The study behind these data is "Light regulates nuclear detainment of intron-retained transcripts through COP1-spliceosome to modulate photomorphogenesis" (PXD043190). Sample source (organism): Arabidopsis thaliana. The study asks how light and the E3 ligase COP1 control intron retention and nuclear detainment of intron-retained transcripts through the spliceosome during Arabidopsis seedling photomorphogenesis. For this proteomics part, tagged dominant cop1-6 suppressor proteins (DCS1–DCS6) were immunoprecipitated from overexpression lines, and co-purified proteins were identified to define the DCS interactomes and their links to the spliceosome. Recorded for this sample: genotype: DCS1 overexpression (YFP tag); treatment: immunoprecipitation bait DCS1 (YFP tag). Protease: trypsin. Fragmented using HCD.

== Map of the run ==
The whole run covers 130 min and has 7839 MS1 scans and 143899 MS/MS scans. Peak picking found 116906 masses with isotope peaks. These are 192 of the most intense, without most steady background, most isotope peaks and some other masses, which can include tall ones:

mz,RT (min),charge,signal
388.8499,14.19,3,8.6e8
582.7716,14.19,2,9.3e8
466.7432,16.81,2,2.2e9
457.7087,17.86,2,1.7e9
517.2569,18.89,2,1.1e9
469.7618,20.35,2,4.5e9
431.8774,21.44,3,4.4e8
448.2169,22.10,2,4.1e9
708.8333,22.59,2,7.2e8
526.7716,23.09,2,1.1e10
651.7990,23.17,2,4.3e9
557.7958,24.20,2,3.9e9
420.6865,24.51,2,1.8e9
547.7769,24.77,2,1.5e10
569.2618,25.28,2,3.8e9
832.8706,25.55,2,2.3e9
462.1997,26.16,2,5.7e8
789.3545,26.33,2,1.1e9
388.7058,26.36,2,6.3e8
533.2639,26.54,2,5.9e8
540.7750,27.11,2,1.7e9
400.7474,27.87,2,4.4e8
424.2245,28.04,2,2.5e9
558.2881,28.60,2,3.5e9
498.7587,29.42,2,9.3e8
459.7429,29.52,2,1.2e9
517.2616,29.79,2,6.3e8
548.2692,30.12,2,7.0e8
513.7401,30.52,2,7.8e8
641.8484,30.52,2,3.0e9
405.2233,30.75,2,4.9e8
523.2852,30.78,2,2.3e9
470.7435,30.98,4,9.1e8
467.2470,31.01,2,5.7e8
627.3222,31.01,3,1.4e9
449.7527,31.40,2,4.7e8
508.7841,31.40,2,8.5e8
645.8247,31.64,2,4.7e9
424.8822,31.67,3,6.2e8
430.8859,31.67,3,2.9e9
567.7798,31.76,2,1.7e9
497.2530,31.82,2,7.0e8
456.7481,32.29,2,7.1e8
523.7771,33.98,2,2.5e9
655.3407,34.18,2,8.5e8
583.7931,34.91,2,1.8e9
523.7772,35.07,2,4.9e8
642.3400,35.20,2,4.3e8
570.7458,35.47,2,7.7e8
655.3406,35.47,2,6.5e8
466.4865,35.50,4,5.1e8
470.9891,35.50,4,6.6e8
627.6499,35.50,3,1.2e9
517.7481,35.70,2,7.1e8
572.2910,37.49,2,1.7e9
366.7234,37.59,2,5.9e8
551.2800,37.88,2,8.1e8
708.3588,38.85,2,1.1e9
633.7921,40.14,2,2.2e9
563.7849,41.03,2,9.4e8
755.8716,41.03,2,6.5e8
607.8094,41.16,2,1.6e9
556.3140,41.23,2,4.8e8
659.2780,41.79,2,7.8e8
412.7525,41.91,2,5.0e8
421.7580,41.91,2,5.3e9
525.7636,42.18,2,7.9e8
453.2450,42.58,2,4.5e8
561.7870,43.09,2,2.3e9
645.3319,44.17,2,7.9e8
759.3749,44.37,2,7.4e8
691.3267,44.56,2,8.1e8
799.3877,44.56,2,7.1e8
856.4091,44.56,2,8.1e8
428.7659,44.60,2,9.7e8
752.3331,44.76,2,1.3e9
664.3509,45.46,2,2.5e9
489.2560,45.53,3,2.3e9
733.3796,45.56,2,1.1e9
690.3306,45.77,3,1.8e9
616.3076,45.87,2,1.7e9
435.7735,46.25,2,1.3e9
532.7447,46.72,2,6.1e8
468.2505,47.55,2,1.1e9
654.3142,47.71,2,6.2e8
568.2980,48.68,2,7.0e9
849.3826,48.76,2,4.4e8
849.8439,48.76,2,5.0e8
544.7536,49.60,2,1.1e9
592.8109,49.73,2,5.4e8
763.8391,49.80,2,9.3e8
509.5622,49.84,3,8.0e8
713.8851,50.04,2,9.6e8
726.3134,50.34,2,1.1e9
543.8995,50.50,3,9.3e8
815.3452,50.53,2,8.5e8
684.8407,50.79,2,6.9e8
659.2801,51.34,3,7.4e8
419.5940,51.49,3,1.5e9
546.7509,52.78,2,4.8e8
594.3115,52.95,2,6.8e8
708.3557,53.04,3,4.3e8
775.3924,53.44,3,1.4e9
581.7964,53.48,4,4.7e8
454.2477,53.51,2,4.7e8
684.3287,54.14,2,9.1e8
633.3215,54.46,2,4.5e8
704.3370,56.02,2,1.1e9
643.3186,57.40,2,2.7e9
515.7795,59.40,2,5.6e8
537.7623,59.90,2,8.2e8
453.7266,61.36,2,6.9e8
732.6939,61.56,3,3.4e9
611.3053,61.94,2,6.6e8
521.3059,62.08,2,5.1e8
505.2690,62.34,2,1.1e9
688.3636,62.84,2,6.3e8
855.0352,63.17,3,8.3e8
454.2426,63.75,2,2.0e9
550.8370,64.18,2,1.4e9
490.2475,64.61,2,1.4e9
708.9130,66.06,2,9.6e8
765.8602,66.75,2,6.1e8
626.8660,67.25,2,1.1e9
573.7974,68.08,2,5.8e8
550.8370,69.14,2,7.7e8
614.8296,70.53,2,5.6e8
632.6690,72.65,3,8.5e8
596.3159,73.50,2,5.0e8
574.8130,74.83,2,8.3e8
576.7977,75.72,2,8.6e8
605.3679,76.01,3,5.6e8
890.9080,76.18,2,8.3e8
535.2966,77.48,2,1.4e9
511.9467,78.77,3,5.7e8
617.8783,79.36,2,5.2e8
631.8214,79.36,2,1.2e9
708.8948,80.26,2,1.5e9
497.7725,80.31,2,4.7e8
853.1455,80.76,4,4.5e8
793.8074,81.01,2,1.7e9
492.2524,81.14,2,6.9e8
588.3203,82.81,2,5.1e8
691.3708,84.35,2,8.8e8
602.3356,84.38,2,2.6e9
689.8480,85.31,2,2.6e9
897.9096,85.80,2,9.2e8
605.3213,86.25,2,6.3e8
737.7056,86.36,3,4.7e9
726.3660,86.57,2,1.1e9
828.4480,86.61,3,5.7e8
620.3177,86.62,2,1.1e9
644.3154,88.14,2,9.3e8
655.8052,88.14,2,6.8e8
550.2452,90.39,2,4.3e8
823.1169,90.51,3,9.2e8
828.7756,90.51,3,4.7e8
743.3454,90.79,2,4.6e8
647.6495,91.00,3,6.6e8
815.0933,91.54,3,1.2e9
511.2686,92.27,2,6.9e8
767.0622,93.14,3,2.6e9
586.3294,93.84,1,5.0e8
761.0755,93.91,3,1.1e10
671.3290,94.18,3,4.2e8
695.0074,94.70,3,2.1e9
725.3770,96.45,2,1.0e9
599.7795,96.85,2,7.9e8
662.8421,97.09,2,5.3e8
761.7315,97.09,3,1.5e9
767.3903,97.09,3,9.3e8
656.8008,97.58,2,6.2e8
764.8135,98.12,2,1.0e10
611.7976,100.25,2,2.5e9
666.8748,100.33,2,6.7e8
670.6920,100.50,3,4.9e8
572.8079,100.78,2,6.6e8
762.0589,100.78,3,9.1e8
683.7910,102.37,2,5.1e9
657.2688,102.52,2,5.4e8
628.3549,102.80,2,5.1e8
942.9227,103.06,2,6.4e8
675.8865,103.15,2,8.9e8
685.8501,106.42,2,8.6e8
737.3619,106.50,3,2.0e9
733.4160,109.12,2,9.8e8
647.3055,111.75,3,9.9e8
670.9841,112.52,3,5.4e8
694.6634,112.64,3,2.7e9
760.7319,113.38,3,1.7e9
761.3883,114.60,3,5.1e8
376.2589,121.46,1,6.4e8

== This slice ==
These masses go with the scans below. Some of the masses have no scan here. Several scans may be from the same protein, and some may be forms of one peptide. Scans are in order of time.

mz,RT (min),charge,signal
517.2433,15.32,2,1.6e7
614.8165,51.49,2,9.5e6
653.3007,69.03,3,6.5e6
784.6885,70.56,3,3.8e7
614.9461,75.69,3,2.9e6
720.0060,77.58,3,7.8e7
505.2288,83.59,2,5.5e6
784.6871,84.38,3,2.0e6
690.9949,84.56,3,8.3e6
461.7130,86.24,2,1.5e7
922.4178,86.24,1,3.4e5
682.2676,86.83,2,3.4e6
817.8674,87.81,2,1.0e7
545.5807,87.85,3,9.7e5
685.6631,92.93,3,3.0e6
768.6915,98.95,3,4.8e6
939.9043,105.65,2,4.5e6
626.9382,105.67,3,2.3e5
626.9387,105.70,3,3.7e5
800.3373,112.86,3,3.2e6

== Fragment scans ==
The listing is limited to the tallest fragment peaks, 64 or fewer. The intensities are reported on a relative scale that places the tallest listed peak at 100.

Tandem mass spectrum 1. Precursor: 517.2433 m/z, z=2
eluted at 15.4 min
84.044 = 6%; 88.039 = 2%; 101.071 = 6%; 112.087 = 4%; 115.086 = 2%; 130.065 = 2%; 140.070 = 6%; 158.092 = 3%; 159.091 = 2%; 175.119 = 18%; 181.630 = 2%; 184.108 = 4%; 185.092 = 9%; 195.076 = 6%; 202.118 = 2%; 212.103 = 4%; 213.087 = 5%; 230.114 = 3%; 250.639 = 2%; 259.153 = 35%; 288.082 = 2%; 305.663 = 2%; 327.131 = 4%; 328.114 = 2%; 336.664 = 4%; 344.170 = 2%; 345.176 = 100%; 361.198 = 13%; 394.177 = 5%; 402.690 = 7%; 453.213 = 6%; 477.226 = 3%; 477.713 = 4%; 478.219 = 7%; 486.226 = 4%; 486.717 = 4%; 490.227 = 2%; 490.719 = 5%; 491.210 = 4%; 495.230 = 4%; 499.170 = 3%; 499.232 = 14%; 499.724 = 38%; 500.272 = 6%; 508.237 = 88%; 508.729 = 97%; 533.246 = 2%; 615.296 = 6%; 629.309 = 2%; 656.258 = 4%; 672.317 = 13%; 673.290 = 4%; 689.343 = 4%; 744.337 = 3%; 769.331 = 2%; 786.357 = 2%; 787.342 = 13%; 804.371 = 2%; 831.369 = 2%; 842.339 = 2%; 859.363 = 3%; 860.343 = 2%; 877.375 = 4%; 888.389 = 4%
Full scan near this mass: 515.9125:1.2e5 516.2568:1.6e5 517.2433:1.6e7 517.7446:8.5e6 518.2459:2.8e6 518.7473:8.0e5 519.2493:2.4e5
Peptide matches: {"QTDGDRWR": "95%"}
Source protein: Ribulose bisphosphate carboxylase/oxygenase activase, chloroplastic (RCA, P10896)
Peak assignments:
* 345.176 = y5 2+
* 508.729 = precursor-NH3 2+
* 508.237 = precursor-H2O 2+
* 175.119 = y1
* 361.198 = y2
* 787.342 = y6-NH3
* 672.317 = y5-NH3
* 402.690 = y6 2+
* 453.213 = y7 2+
* 500.272 = y3-NH3
* 84.044 = Q-NH3 immonium
* 101.071 = a1
* 615.296 = y4-NH3
* 213.087 = b2-NH3
* 394.177 = y6-NH3 2+
* 112.087 = R-NH3 immonium
* 656.258 = b6-NH3
* 673.290 = b6
* 212.103 = b2-H2O
* 327.131 = b3-H2O
* 689.343 = y5
* 888.389 = y7-NH3
* 336.664 = y5-NH3 2+
* 859.363 = b7
* 230.114 = b2
* 499.170 = b5-H2O
* 158.092 = y1-NH3
* 202.118 = a2
* 88.039 = D immonium
* 159.091 = W immonium
* 831.369 = a7
* 328.114 = b3-NH3
* 344.170 = y2-NH3
* 786.357 = y6-H2O
* 842.339 = b7-NH3
* 804.371 = y6
* 288.082 = internal DGD

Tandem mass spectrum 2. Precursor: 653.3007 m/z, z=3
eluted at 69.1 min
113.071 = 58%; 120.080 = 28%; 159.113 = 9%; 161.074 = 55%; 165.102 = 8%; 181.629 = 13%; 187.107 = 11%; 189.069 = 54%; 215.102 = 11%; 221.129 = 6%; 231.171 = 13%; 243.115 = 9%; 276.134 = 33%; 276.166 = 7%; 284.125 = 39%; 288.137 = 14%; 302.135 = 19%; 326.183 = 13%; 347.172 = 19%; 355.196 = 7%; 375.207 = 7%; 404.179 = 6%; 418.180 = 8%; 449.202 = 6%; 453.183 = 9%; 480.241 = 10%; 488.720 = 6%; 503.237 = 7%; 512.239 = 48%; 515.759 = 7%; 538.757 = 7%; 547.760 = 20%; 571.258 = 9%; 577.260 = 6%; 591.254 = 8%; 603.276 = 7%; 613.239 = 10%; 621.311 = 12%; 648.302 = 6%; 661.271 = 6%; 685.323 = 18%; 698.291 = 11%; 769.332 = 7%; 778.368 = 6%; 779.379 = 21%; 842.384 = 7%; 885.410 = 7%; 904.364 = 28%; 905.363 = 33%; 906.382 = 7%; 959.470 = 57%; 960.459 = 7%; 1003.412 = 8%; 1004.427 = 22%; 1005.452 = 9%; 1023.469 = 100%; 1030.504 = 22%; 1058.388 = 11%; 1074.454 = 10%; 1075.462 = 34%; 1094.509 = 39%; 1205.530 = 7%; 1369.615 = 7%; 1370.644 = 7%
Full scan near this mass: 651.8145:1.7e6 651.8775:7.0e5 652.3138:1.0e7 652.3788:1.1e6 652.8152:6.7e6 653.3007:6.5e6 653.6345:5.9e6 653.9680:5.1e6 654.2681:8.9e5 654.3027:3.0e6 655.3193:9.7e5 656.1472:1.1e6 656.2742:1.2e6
Peptide matches: {"GMVDSVFQAPM(+15.99)GTGTHHAV": "98%"}
Source protein: Ribulose bisphosphate carboxylase/oxygenase activase, chloroplastic (RCA, P10896)
Peak assignments:
* 1023.469 = y10
* 959.470 = y10-CH4SO
* 161.074 = a2
* 189.069 = b2
* 512.239 = y10 2+
* 1094.509 = y11
* 284.125 = internal VDS-H2O
* 276.134 = internal FQ
* 120.080 = F immonium
* 1030.504 = y11-CH4SO
* 779.379 = y8
* 547.760 = y11 2+
* 347.172 = internal FQA
* 302.135 = internal VDS
* 685.323 = y13 2+
* 288.137 = b3
* 326.183 = y3
* 621.311 = y6
* 187.107 = internal SV
* 215.102 = internal VD
* 480.241 = y10-CH4SO 2+
* 159.113 = internal SV-CO
* 1005.452 = y10-H2O
* 571.258 = b6-H2O
* 1205.530 = y12-NH3
* 503.237 = y10-H2O 2+
* 515.759 = y11-CH4SO 2+
* 1369.615 = y13
* 603.276 = y12-NH3 2+
* 538.757 = y11-H2O 2+
* 885.410 = y17 2+
* 449.202 = internal DSVF
* 778.368 = y15 2+

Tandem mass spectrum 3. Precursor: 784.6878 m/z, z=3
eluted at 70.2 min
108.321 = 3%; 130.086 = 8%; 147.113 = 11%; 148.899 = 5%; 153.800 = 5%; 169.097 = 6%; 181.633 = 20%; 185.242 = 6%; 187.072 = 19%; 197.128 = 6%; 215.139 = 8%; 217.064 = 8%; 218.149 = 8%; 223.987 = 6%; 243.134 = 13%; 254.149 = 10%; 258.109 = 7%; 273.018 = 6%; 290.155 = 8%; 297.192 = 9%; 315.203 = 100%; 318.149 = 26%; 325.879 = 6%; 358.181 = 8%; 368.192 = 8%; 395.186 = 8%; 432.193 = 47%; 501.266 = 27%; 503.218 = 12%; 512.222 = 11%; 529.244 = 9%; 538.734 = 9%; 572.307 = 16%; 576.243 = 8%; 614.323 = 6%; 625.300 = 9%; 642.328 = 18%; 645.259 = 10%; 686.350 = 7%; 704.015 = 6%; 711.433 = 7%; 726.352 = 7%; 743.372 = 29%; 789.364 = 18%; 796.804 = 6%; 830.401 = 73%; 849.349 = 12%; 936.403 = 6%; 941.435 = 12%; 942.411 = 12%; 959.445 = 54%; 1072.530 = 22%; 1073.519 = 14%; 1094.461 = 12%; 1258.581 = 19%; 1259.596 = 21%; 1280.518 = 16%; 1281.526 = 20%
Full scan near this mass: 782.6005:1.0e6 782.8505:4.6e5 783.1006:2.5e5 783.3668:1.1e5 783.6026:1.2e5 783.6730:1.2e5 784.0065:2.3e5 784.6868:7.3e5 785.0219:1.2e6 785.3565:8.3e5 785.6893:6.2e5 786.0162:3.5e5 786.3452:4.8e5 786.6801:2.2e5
Peptide matches: {"M(+15.99)GINPIMM(+31.99)SAGELESGNAGEPAK": "65%", "M(+15.99)GINPIM(+31.99)MSAGELESGNAGEPAK": "25%"}
Source protein: Ribulose bisphosphate carboxylase/oxygenase activase, chloroplastic (RCA, P10896)
Peak assignments (first sequence):
* 315.203 = y3
* 830.401 = y9
* 959.445 = y10
* 432.193 = b4
* 743.372 = y8
* 501.266 = y5
* 318.149 = b3
* 1072.530 = y11
* 1281.526 = b12 isotope
* 1258.581 = y13
* 187.072 = internal GE
* 642.328 = b6
* 1280.518 = b12
* 572.307 = y6
* 243.134 = internal EL
* 941.435 = y10-H2O
* 942.411 = y10-NH3
* 1094.461 = b10
* 512.222 = b5-NH3
* 147.113 = y1
* 254.149 = b3-CH4SO
* 297.192 = y3-H2O
* 529.244 = b5
* 625.300 = b6-NH3
* 290.155 = a3
* 368.192 = b4-CH4SO
* 218.149 = y2
* 130.086 = y1-NH3
* 215.139 = internal EL-CO
* 258.109 = internal AGE
* 686.350 = y7
* 726.352 = y8-NH3
* 936.403 = b8
* 169.097 = internal PA

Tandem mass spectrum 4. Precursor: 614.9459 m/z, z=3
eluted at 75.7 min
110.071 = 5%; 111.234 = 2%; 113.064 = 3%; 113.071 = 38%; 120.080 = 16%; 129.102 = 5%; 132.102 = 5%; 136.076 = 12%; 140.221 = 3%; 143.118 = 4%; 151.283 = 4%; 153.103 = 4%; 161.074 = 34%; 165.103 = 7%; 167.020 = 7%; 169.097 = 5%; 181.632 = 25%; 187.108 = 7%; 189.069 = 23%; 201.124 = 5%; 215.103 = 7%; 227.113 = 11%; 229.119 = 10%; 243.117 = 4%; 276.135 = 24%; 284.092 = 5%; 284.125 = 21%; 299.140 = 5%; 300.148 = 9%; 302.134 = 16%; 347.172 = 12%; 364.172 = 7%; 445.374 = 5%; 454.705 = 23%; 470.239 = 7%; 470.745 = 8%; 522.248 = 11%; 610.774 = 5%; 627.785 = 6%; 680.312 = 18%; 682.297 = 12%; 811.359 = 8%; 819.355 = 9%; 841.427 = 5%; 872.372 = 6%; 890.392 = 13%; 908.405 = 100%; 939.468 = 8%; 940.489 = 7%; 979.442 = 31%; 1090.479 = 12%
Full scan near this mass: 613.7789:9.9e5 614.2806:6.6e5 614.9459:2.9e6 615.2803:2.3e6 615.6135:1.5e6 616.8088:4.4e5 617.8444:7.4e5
Relative to scan 2, this peptide measures about 115.06 Da lighter. The peaks in common include scan 2's b2. Shifted by that mass, divided by the ion's charge: scan 2's y10 to 908.405 (y9 here), y10 2+ to 454.705 (y9 2+ here), y11 to 979.442 (y10 here), y13 2+ to 627.785 (y12 2+ here).
Peptide matches: {"GMVDSVFQAPMGTGTHHA": "99%"}
Source protein: Ribulose bisphosphate carboxylase/oxygenase activase, chloroplastic (RCA, P10896)
Peak assignments:
* 908.405 = y9
* 161.074 = a2
* 979.442 = y10
* 276.135 = internal FQ
* 454.705 = y9 2+
* 189.069 = b2
* 284.125 = internal VDS-H2O
* 680.312 = y7
* 302.134 = internal VDS
* 120.080 = F immonium
* 890.392 = y9-H2O
* 1090.479 = y11-NH3
* 347.172 = internal FQA
* 227.113 = y2
* 811.359 = y8
* 215.103 = internal VD
* 364.172 = y3
* 187.108 = internal SV
* 627.785 = y12 2+
* 169.097 = internal AP
* 110.071 = H immonium

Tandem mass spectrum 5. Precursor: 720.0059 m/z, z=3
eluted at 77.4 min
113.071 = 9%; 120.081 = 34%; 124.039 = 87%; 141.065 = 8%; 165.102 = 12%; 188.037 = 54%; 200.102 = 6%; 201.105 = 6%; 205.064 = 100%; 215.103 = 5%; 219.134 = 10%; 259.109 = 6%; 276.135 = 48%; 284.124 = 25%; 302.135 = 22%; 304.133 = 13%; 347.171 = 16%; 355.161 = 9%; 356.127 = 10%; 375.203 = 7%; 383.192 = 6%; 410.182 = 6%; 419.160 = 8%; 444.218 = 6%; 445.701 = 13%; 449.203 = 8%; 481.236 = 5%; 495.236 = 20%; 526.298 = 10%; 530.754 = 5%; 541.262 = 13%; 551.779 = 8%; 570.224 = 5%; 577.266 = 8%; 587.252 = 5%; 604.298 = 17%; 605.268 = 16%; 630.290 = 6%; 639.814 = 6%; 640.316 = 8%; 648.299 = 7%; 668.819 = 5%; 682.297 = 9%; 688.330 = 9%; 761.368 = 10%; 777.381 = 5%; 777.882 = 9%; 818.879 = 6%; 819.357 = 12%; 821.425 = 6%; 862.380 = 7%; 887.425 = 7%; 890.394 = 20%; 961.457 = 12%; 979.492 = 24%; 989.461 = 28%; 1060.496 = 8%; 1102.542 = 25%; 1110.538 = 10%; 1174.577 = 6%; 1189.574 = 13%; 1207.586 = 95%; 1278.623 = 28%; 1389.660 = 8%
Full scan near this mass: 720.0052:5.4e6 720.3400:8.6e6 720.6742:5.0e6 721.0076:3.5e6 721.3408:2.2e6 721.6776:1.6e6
Relative to scan 2, the neutral mass is about 200.12 Da heavier. Moved by the same mass: that scan's y3 to 526.298 (y5 here), y6 to 821.425 (y8 here), y8 to 979.492 (y10 here).
Peptide matches: {"GM(+15.99)VDSVFQAPMGTGTHHAVLS": "99%"}
Source protein: Ribulose bisphosphate carboxylase/oxygenase activase, chloroplastic (RCA, P10896)
Peak assignments:
* 205.064 = b2
* 1207.586 = y12
* 276.135 = a3
* 120.081 = F immonium
* 1278.623 = y13
* 284.124 = internal VDS-H2O
* 979.492 = y10
* 302.135 = internal VDS
* 604.298 = y12 2+
* 347.171 = internal FQA
* 1189.574 = y12-H2O
* 304.133 = b3
* 541.262 = b6-CH4SO
* 1110.538 = y11
* 219.134 = y2
* 526.298 = y5
* 777.882 = y15 2+ isotope
* 688.330 = b7-CH4SO
* 355.161 = b4-CH4SO
* 640.316 = y13 2+ isotope
* 449.203 = internal DSVF
* 419.160 = b4
* 141.065 = b2-CH4SO
* 1389.660 = y14-NH3
* 862.380 = b8-H2O
* 375.203 = internal VFQ
* 887.425 = b9-CH4SO
* 639.814 = y13 2+
* 200.102 = internal QA
* 821.425 = y8
* 215.103 = internal VD
* 777.381 = y15 2+
* 587.252 = b6-H2O

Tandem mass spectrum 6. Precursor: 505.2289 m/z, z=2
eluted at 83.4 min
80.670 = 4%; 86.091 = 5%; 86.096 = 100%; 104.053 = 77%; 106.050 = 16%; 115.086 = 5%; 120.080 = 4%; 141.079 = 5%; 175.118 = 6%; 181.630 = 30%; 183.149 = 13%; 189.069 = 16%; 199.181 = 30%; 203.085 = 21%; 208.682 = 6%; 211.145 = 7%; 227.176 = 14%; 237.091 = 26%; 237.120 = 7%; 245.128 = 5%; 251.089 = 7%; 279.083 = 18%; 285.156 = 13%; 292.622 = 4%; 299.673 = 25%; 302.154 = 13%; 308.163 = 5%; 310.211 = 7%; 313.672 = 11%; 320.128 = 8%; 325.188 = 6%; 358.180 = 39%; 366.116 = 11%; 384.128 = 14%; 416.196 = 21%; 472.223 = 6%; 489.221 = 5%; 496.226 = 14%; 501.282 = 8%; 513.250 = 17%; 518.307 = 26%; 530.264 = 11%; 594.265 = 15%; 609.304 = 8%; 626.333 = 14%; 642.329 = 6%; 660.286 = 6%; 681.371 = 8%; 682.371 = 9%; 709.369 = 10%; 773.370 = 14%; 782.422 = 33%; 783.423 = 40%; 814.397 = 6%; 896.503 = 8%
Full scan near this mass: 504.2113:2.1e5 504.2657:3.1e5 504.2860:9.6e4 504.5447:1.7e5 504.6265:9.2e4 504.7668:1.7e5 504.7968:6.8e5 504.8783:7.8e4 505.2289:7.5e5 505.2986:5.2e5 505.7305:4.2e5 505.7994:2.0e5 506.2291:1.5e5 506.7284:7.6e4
Peptide matches: {"MGINPIM(+15.99)MS": "98%"}
Source protein: Ribulose bisphosphate carboxylase/oxygenase activase, chloroplastic (RCA, P10896)
Peak assignments:
* 86.096 = L/I immonium
* 104.053 = M immonium
* 358.180 = internal PIM(+15.99)
* 237.091 = y2
* 416.196 = b4
* 279.083 = internal M(+15.99)M
* 513.250 = b5
* 189.069 = b2
* 106.050 = y1
* 594.265 = y5
* 626.333 = b6
* 384.128 = y3
* 773.370 = b7
* 496.226 = precursor-H2O 2+
* 285.156 = internal GIN
* 183.149 = internal PI-CO
* 302.154 = b3
* 530.264 = y5-CH4SO
* 366.116 = y3-H2O
* 709.369 = b7-CH4SO
* 320.128 = y3-CH4SO
* 609.304 = b6-NH3
* 211.145 = internal PI
* 251.089 = internal M(+15.99)M-CO
* 472.223 = internal NPIM(+15.99)
* 325.188 = internal INP
* 489.221 = internal PIM(+15.99)M

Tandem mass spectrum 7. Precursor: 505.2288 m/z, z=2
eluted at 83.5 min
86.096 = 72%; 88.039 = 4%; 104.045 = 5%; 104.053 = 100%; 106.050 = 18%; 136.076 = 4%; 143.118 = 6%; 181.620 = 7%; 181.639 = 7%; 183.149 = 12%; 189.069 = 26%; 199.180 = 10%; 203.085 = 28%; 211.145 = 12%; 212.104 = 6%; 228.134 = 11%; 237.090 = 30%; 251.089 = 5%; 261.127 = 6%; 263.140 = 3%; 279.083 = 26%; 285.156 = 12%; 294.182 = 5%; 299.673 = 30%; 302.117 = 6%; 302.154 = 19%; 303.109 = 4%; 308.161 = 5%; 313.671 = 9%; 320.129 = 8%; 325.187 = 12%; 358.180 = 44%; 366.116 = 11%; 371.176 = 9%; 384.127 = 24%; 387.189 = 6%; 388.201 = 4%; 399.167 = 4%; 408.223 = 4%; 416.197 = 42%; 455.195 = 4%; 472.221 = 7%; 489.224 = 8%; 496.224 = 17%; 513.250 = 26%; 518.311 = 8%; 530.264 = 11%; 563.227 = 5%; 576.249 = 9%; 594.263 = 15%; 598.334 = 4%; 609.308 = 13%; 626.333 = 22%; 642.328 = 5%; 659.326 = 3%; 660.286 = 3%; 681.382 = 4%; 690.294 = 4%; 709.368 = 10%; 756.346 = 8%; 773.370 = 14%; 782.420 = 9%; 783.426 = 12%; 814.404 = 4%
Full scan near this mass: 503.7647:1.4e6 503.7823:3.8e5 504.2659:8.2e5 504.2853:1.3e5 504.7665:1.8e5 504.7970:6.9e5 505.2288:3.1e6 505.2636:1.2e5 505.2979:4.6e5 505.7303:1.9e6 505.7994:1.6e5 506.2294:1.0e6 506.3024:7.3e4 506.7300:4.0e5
The same precursor as scan 6 and at about the same time. Recurring here: scan 6's b4, b5, b6, b7, y1, y2, y3 and y5.
Peptide matches: {"MGINPIM(+15.99)MS": "99%"}
Source protein: Ribulose bisphosphate carboxylase/oxygenase activase, chloroplastic (RCA, P10896)
Peak assignments:
* 104.053 = M immonium
* 86.096 = L/I immonium
* 358.180 = internal PIM(+15.99)
* 416.197 = b4
* 237.090 = y2
* 189.069 = b2
* 279.083 = internal M(+15.99)M
* 513.250 = b5
* 384.127 = y3
* 626.333 = b6
* 302.154 = b3
* 106.050 = y1
* 496.224 = precursor-H2O 2+
* 594.263 = y5
* 773.370 = b7
* 609.308 = b6-NH3
* 285.156 = internal GIN
* 211.145 = internal PI
* 183.149 = internal PI-CO
* 325.187 = internal INP
* 366.116 = y3-H2O
* 530.264 = y5-CH4SO
* 228.134 = internal IN
* 709.368 = b7-CH4SO
* 576.249 = y5-H2O
* 489.224 = internal PIM(+15.99)M
* 320.129 = y3-CH4SO
* 756.346 = b7-NH3
* 472.221 = internal NPIM(+15.99)
* 261.127 = internal IM(+15.99)
* 212.104 = internal NP
* 251.089 = internal M(+15.99)M-CO
* 690.294 = y6-H2O
* 399.167 = b4-NH3
* 388.201 = a4
* 88.039 = y1-H2O

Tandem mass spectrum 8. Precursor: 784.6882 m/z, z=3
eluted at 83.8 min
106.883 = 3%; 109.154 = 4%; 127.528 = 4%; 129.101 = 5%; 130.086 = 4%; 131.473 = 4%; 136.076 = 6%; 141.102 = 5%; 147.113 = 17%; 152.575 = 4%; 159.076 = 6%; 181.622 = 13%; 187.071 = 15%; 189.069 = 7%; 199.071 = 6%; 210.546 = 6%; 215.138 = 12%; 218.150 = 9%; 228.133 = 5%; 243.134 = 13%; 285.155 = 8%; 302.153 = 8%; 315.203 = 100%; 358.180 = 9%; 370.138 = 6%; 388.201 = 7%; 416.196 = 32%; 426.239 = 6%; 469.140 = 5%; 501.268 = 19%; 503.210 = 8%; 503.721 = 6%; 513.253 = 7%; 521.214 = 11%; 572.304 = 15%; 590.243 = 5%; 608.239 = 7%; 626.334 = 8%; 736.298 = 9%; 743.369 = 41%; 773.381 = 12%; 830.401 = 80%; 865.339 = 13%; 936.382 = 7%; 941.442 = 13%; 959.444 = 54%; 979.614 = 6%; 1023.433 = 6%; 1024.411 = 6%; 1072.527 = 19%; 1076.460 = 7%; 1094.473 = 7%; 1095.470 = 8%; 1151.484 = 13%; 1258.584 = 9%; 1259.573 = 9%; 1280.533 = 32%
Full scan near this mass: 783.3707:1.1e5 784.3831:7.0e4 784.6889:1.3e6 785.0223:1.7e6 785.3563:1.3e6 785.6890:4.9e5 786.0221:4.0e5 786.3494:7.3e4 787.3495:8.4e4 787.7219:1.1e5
Compared with scan 6, this peptide measures about 1342.60 Da heavier. The peaks in common include that scan's b2, b3, b4, b5 and b6.
Peptide matches: {"MGINPIM(+15.99)M(+31.99)SAGELESGNAGEPAK": "85%"}
Source protein: Ribulose bisphosphate carboxylase/oxygenase activase, chloroplastic (RCA, P10896)
Peak assignments:
* 315.203 = y3
* 830.401 = y9
* 959.444 = y10
* 743.369 = y8
* 1280.533 = b12
* 416.196 = b4
* 501.268 = y5
* 1072.527 = y11
* 147.113 = y1
* 572.304 = y6
* 187.071 = internal GE
* 243.134 = internal EL
* 1151.484 = b11
* 941.442 = y10-H2O
* 215.138 = internal EL-CO
* 358.180 = internal PIM(+15.99)
* 1258.584 = y13
* 218.150 = y2
* 302.153 = b3
* 1095.470 = b10 isotope
* 285.155 = internal GIN
* 626.334 = b6
* 1094.473 = b10
* 189.069 = b2
* 513.253 = b5
* 608.239 = internal PIM(+15.99)M(+31.99)S
* 1076.460 = b10-H2O
* 388.201 = a4
* 426.239 = y4-H2O
* 1023.433 = b9
* 159.076 = internal SA
* 228.133 = internal IN
* 469.140 = internal M(+15.99)M(+31.99)SA
* 129.101 = y1-H2O
* 130.086 = y1-NH3

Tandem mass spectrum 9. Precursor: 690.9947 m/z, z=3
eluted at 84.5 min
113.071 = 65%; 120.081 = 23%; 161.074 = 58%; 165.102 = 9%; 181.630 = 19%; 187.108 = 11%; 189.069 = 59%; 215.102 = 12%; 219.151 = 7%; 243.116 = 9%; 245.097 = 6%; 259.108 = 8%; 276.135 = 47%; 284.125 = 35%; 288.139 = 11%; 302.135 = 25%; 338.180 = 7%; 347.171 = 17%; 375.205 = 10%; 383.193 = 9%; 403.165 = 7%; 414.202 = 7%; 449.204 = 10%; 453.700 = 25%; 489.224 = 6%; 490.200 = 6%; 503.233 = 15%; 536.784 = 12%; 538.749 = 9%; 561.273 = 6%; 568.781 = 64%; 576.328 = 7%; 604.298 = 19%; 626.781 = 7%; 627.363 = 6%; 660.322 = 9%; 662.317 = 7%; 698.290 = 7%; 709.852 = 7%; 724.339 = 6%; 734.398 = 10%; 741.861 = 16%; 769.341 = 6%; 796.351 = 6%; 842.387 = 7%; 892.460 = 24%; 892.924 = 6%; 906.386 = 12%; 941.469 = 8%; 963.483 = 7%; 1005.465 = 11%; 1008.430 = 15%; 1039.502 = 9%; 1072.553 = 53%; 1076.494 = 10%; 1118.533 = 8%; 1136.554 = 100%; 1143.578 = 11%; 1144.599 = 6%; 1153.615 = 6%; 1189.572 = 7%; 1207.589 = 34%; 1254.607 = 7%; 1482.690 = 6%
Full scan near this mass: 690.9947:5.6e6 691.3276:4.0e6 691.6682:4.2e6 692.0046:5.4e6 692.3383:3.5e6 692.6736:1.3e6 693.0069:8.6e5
Against scan 2, this peptide measures about 113.08 Da heavier. The peaks in common include that scan's b2 and b3. Moved by the same mass, divided by the ion's charge: that scan's y6 to 734.398 (y7 here), y8 to 892.460 (y9 here), y10 to 1136.554 (y11 here), y10 2+ to 568.781 (y11 2+ here), y11 to 1207.589 (y12 here).
Peptide matches: {"GMVDSVFQAPM(+15.99)GTGTHHAVL": "99%"}
Source protein: Ribulose bisphosphate carboxylase/oxygenase activase, chloroplastic (RCA, P10896)
Peak assignments:
* 1136.554 = y11
* 568.781 = y11 2+
* 189.069 = b2
* 161.074 = a2
* 1072.553 = y11-CH4SO
* 276.135 = internal FQ
* 284.125 = internal VDS-H2O
* 1207.589 = y12
* 302.135 = internal VDS
* 892.460 = y9
* 120.081 = F immonium
* 604.298 = y12 2+
* 347.171 = internal FQA
* 741.861 = y14 2+
* 215.102 = internal VD
* 536.784 = y11-CH4SO 2+
* 288.139 = b3
* 187.108 = internal SV
* 375.205 = internal VFQ
* 734.398 = y7
* 449.204 = internal DSVF
* 1039.502 = y10
* 1118.533 = y11-H2O
* 576.328 = y5
* 403.165 = b4
* 1189.572 = y12-H2O
* 490.200 = b5
* 245.097 = internal PM(+15.99)

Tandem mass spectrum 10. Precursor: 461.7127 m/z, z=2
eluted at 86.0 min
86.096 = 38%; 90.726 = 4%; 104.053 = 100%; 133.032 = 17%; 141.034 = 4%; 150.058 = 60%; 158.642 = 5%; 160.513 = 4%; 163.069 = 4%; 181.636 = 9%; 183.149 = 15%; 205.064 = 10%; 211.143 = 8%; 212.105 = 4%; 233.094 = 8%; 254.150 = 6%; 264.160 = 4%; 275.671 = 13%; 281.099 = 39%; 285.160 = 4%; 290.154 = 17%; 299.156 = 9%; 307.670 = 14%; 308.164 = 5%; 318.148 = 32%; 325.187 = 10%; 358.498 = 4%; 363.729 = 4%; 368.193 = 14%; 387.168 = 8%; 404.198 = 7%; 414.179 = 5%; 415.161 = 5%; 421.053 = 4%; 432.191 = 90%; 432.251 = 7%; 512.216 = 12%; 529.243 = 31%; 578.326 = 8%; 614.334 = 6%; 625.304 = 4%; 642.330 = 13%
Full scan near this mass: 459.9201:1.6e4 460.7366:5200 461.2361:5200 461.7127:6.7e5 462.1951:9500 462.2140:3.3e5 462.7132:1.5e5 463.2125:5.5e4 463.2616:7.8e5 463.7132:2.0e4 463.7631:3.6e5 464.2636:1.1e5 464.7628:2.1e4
Peptide matches: {"M(+15.99)GINPIMM": "99%"}
Source protein: Ribulose bisphosphate carboxylase/oxygenase activase, chloroplastic (RCA, P10896)
Peak assignments:
* 104.053 = M immonium
* 432.191 = b4
* 150.058 = y1
* 281.099 = y2
* 86.096 = L/I immonium
* 318.148 = b3
* 529.243 = b5
* 290.154 = a3
* 183.149 = internal PI-CO
* 368.193 = b4-CH4SO
* 642.330 = b6
* 512.216 = b5-NH3
* 325.187 = internal INP
* 205.064 = b2
* 578.326 = b6-CH4SO
* 211.143 = internal PI
* 404.198 = a4
* 254.150 = b3-CH4SO
* 614.334 = a6
* 414.179 = b4-H2O
* 415.161 = b4-NH3
* 625.304 = b6-NH3
* 212.105 = internal NP

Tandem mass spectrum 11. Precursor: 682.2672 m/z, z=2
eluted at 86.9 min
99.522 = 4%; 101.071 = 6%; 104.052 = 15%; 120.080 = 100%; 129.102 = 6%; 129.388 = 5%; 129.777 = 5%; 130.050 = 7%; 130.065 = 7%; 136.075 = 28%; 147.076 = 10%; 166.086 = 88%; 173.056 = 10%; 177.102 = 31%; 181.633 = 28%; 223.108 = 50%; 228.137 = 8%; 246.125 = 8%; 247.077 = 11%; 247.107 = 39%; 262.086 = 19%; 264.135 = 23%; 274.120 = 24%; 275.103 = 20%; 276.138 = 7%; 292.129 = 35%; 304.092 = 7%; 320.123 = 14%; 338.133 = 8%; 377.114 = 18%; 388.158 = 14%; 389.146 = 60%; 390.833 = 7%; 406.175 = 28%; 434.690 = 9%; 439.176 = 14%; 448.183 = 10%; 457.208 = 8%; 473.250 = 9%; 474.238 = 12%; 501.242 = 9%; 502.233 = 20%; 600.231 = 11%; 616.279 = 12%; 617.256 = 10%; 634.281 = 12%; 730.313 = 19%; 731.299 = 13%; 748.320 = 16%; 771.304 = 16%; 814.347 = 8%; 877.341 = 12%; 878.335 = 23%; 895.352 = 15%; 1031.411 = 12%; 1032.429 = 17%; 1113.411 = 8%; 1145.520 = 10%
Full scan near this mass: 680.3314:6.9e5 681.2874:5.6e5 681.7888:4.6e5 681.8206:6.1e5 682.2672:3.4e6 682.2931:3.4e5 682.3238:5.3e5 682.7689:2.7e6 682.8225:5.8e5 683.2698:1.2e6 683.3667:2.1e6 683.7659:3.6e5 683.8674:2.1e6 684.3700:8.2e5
Peptide matches: {"QYNLDNM(+15.99)MDGF": "99%"}
Source protein: Ribulose bisphosphate carboxylase/oxygenase activase, chloroplastic (RCA, P10896)
Peak assignments:
* 120.080 = F immonium
* 166.086 = y1
* 389.146 = b3-NH3
* 223.108 = y2
* 292.129 = b2
* 406.175 = b3
* 136.075 = Y immonium
* 274.120 = b2-H2O
* 264.135 = a2
* 878.335 = b7-NH3
* 275.103 = b2-NH3
* 502.233 = b4-NH3
* 262.086 = internal NM(+15.99)
* 730.313 = b6-H2O
* 377.114 = internal DNM(+15.99)
* 748.320 = b6
* 895.352 = b7
* 104.052 = M immonium
* 388.158 = b3-H2O
* 320.123 = y3-H2O
* 731.299 = b6-NH3
* 877.341 = b7-H2O
* 634.281 = b5
* 616.279 = b5-H2O
* 617.256 = b5-NH3
* 173.056 = internal DG
* 501.242 = b4-H2O
* 338.133 = y3
* 101.071 = a1

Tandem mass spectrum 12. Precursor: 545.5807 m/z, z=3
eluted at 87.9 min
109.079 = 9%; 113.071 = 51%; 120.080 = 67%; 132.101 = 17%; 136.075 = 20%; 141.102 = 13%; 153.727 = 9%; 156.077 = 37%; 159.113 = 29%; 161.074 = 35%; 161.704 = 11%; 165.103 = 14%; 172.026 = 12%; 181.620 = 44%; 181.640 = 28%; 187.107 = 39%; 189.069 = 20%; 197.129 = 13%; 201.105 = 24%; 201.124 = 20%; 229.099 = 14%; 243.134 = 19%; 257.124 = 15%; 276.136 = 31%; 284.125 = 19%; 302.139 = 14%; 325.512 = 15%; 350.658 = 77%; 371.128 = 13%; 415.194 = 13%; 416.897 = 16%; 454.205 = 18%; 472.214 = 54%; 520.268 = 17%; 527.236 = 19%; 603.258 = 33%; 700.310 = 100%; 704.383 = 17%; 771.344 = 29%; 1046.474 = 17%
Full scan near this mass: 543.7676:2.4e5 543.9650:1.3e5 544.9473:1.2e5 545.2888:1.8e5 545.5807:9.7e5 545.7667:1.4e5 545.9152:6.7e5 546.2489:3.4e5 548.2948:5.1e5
Compared with scan 4, the neutral mass is about 208.10 Da lighter. The peaks in common include that scan's b2. Moved by the same mass, divided by the ion's charge: that scan's y3 to 156.077 (y1 here), y7 to 472.214 (y5 here), y8 to 603.258 (y6 here), y9 to 700.310 (y7 here), y9 2+ to 350.658 (y7 2+ here).
Peptide matches: {"GMVDSVFQAPMGTGTH": "99%"}
Source protein: Ribulose bisphosphate carboxylase/oxygenase activase, chloroplastic (RCA, P10896)
Peak assignments:
* 700.310 = y7
* 350.658 = y7 2+
* 120.080 = F immonium
* 472.214 = y5
* 187.107 = internal SV
* 156.077 = y1
* 161.074 = a2
* 603.258 = y6
* 276.136 = internal FQ
* 159.113 = internal SV-CO
* 771.344 = y8
* 201.105 = internal PM-CO
* 189.069 = b2
* 454.205 = y5-H2O
* 1046.474 = y10
* 257.124 = y2
* 229.099 = internal PM
* 415.194 = y4

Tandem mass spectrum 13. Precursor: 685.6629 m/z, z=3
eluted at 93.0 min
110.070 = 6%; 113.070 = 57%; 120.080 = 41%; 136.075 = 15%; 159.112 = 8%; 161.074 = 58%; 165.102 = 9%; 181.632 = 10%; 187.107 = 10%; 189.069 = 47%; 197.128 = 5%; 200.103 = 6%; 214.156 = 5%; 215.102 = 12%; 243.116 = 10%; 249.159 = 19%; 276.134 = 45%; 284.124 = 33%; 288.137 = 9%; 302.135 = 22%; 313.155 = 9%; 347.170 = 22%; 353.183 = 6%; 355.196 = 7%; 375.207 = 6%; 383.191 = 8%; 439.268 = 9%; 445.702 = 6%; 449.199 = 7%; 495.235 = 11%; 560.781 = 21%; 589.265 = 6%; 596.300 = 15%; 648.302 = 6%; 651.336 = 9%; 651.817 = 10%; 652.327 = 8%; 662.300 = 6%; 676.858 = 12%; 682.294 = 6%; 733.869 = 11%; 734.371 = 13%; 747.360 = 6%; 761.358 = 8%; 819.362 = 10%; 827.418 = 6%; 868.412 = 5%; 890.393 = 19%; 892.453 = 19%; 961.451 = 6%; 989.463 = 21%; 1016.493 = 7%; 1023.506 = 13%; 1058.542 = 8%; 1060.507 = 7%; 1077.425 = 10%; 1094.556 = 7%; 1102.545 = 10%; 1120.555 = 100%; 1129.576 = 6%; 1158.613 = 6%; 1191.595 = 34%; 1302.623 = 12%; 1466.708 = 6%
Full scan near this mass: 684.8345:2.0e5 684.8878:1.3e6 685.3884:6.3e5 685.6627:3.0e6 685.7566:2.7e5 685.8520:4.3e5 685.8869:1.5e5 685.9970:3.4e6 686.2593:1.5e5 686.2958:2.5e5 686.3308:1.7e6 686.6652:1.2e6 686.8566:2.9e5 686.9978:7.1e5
Compared with scan 9, the neutral mass is about 16.00 Da lighter. The peaks in common include that scan's b2, b3 and y9. Shifted by that mass, divided by the ion's charge: that scan's y10 to 1023.506, y11 to 1120.555, y11 2+ to 560.781, y12 to 1191.595, y12 2+ to 596.300.
Peptide matches: {"GMVDSVFQAPMGTGTHHAVL": "90%"}
Source protein: Ribulose bisphosphate carboxylase/oxygenase activase, chloroplastic (RCA, P10896)
Peak assignments:
* 1120.555 = y11
* 161.074 = a2
* 189.069 = b2
* 276.134 = internal FQ
* 120.080 = F immonium
* 1191.595 = y12
* 284.124 = internal VDS-H2O
* 302.135 = internal VDS
* 347.170 = internal FQA
* 560.781 = y11 2+
* 892.453 = y9
* 596.300 = y12 2+
* 1023.506 = y10
* 734.371 = y14 2+ isotope
* 215.102 = internal VD
* 1302.623 = y13-NH3
* 733.869 = y14 2+
* 1102.545 = y11-H2O
* 187.107 = internal SV
* 651.817 = y13-NH3 2+
* 288.137 = b3
* 439.268 = y4
* 159.112 = internal SV-CO
* 449.199 = internal DSVF
* 1466.708 = y14
* 589.265 = b6
* 200.103 = internal QA
* 110.070 = H immonium

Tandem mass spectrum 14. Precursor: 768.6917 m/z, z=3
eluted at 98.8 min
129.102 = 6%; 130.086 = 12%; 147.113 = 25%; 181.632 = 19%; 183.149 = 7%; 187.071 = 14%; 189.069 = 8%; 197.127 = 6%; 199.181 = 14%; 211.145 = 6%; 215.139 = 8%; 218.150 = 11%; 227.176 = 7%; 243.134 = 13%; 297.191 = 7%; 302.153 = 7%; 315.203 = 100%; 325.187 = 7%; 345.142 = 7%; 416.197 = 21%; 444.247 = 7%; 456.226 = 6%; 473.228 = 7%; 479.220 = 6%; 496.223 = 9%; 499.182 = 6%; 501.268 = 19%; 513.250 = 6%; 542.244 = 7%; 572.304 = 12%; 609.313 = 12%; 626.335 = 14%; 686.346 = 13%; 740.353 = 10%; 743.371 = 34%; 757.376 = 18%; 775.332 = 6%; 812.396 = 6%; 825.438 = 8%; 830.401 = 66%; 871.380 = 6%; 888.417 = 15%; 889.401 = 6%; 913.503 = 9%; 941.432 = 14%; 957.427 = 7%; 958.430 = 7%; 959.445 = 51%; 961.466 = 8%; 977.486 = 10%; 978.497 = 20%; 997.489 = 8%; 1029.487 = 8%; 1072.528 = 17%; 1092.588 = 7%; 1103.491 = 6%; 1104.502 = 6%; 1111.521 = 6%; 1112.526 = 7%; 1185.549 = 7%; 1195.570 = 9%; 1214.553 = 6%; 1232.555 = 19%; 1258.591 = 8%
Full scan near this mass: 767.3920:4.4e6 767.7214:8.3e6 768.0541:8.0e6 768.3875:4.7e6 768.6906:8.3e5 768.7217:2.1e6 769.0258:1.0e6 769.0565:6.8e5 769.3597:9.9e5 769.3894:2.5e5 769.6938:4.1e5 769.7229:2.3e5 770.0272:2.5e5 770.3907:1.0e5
Against scan 8, this peptide measures about 47.99 Da lighter. Recurring here: scan 8's y3, y5, y6, y8, y9, y10, y11 and y13. Shifted by that mass: scan 8's b12 to 1232.555.
Peptide matches: {"MGINPIMMSAGELESGNAGEPAK": "99%"}
Source protein: Ribulose bisphosphate carboxylase/oxygenase activase, chloroplastic (RCA, P10896)
Peak assignments:
* 315.203 = y3
* 830.401 = y9
* 959.445 = y10
* 743.371 = y8
* 147.113 = y1
* 416.197 = b4
* 501.268 = y5
* 1232.555 = b12
* 757.376 = b7
* 1072.528 = y11
* 888.417 = b8
* 626.335 = b6
* 941.432 = y10-H2O
* 187.071 = internal GE
* 243.134 = internal EL
* 686.346 = y7
* 609.313 = b6-NH3
* 572.304 = y6
* 130.086 = y1-NH3
* 218.150 = y2
* 740.353 = b7-NH3
* 496.223 = b5-NH3
* 1258.591 = y13
* 189.069 = b2
* 215.139 = internal EL-CO
* 297.191 = y3-H2O
* 958.430 = b9-NH3
* 473.228 = internal PIMM
* 302.153 = b3
* 325.187 = internal INP
* 183.149 = internal PI-CO
* 444.247 = y4
* 345.142 = internal SAGE
* 957.427 = b9-H2O
* 812.396 = y9-H2O
* 211.145 = internal PI
* 129.102 = y1-H2O
* 871.380 = b8-NH3
* 513.250 = b5
* 1214.553 = b12-H2O
* 456.226 = internal NPIM

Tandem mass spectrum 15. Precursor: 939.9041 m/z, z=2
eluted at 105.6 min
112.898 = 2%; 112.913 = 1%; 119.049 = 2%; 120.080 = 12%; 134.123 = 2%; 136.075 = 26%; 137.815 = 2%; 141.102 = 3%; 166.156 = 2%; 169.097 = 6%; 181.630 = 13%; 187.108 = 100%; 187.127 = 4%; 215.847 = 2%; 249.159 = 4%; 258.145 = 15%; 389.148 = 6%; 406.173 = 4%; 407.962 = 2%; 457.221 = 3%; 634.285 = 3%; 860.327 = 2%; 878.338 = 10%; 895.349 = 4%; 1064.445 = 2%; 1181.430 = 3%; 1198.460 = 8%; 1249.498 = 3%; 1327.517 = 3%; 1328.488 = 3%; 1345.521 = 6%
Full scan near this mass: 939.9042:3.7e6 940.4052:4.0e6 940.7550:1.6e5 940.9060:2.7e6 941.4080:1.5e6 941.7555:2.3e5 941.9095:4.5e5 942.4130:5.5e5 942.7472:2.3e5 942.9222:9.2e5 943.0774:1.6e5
Peptide matches: {"QYNLDNM(+15.99)MDGFYIAPA": "85%"}
Source protein: Ribulose bisphosphate carboxylase/oxygenase activase, chloroplastic (RCA, P10896)
Peak assignments:
* 187.108 = y2
* 136.075 = Y immonium
* 258.145 = y3
* 120.080 = F immonium
* 878.338 = b7-NH3
* 1198.460 = b10
* 1345.521 = b11
* 169.097 = y2-H2O
* 389.148 = b3-NH3
* 406.173 = b3
* 1181.430 = b10-NH3
* 1327.517 = b11-H2O
* 1328.488 = b11-NH3
* 634.285 = b5

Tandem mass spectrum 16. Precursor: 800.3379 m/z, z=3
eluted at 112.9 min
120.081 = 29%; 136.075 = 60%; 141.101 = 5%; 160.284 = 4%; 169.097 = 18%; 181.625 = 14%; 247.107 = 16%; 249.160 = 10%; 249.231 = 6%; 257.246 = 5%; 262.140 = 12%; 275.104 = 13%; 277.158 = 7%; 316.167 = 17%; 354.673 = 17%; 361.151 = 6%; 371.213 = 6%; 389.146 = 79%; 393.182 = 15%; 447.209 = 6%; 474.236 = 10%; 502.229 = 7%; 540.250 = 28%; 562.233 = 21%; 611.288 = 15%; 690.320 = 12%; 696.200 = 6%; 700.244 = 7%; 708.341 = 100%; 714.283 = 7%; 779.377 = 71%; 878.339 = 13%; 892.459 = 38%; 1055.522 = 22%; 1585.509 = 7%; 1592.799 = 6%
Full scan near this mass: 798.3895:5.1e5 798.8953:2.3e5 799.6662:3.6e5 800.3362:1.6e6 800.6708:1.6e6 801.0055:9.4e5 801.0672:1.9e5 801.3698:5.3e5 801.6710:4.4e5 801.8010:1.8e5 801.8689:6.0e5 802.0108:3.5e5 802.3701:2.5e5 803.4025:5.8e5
Peptide matches: {"(-17.03)-QYNLDNM(+15.99)M(+15.99)DGFYIAPAFMDK": "99%"}
Source protein: Ribulose bisphosphate carboxylase/oxygenase activase, chloroplastic (RCA, P10896)
Peak assignments:
* 708.341 = y6
* 389.146 = b3
* 779.377 = y7
* 136.075 = Y immonium
* 892.459 = y8
* 120.081 = F immonium
* 540.250 = y4
* 1055.522 = y9
* 562.233 = internal PAFMD
* 169.097 = internal AP
* 354.673 = y6 2+
* 316.167 = internal PAF
* 247.107 = a2
* 393.182 = y3
* 611.288 = y5
* 275.104 = b2
* 878.339 = b7
* 262.140 = y2
* 690.320 = y6-H2O
* 249.160 = internal YI-CO
* 474.236 = a4
* 502.229 = b4
* 277.158 = internal YI
* 714.283 = b6-NH3
* 447.209 = internal PAFM
* 361.151 = a3
* 141.101 = internal AP-CO

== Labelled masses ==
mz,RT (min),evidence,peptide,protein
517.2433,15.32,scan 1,QTDGDRWR,RCA
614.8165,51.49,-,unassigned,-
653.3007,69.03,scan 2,GMVDSVFQAPM(+15.99)GTGTHHAV,RCA
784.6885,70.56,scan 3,M(+15.99)GINPIMM(+31.99)SAGELESGNAGEPAK (site uncertain),RCA
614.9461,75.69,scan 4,GMVDSVFQAPMGTGTHHA,RCA
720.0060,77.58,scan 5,GM(+15.99)VDSVFQAPMGTGTHHAVLS,RCA
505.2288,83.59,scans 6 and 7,MGINPIM(+15.99)MS,RCA
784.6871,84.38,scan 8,MGINPIM(+15.99)M(+31.99)SAGELESGNAGEPAK,RCA
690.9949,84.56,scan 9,GMVDSVFQAPM(+15.99)GTGTHHAVL,RCA
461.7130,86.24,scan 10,M(+15.99)GINPIMM,RCA
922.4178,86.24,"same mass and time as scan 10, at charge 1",M(+15.99)GINPIMM,RCA
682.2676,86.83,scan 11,QYNLDNM(+15.99)MDGF,RCA
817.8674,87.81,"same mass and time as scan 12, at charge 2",GMVDSVFQAPMGTGTH,RCA
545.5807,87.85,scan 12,GMVDSVFQAPMGTGTH,RCA
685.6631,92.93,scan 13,GMVDSVFQAPMGTGTHHAVL,RCA
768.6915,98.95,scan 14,MGINPIMMSAGELESGNAGEPAK,RCA
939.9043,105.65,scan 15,QYNLDNM(+15.99)MDGFYIAPA,RCA
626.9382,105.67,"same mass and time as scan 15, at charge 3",QYNLDNM(+15.99)MDGFYIAPA,RCA
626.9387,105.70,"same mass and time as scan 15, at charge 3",QYNLDNM(+15.99)MDGFYIAPA,RCA
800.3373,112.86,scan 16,(-17.03)-QYNLDNM(+15.99)M(+15.99)DGFYIAPAFMDK,RCA

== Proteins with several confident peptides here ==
- Scans 1, 2, 3, 4, 5, 6, 7, 8, 9, 10, 11, 12, 13, 14, 15 and 16: 12 peptides of Ribulose bisphosphate carboxylase/oxygenase activase, chloroplastic (RCA, P10896). These scans cover residues 65-72, 90-110, 121-140 and 182-204 of its 474 residues.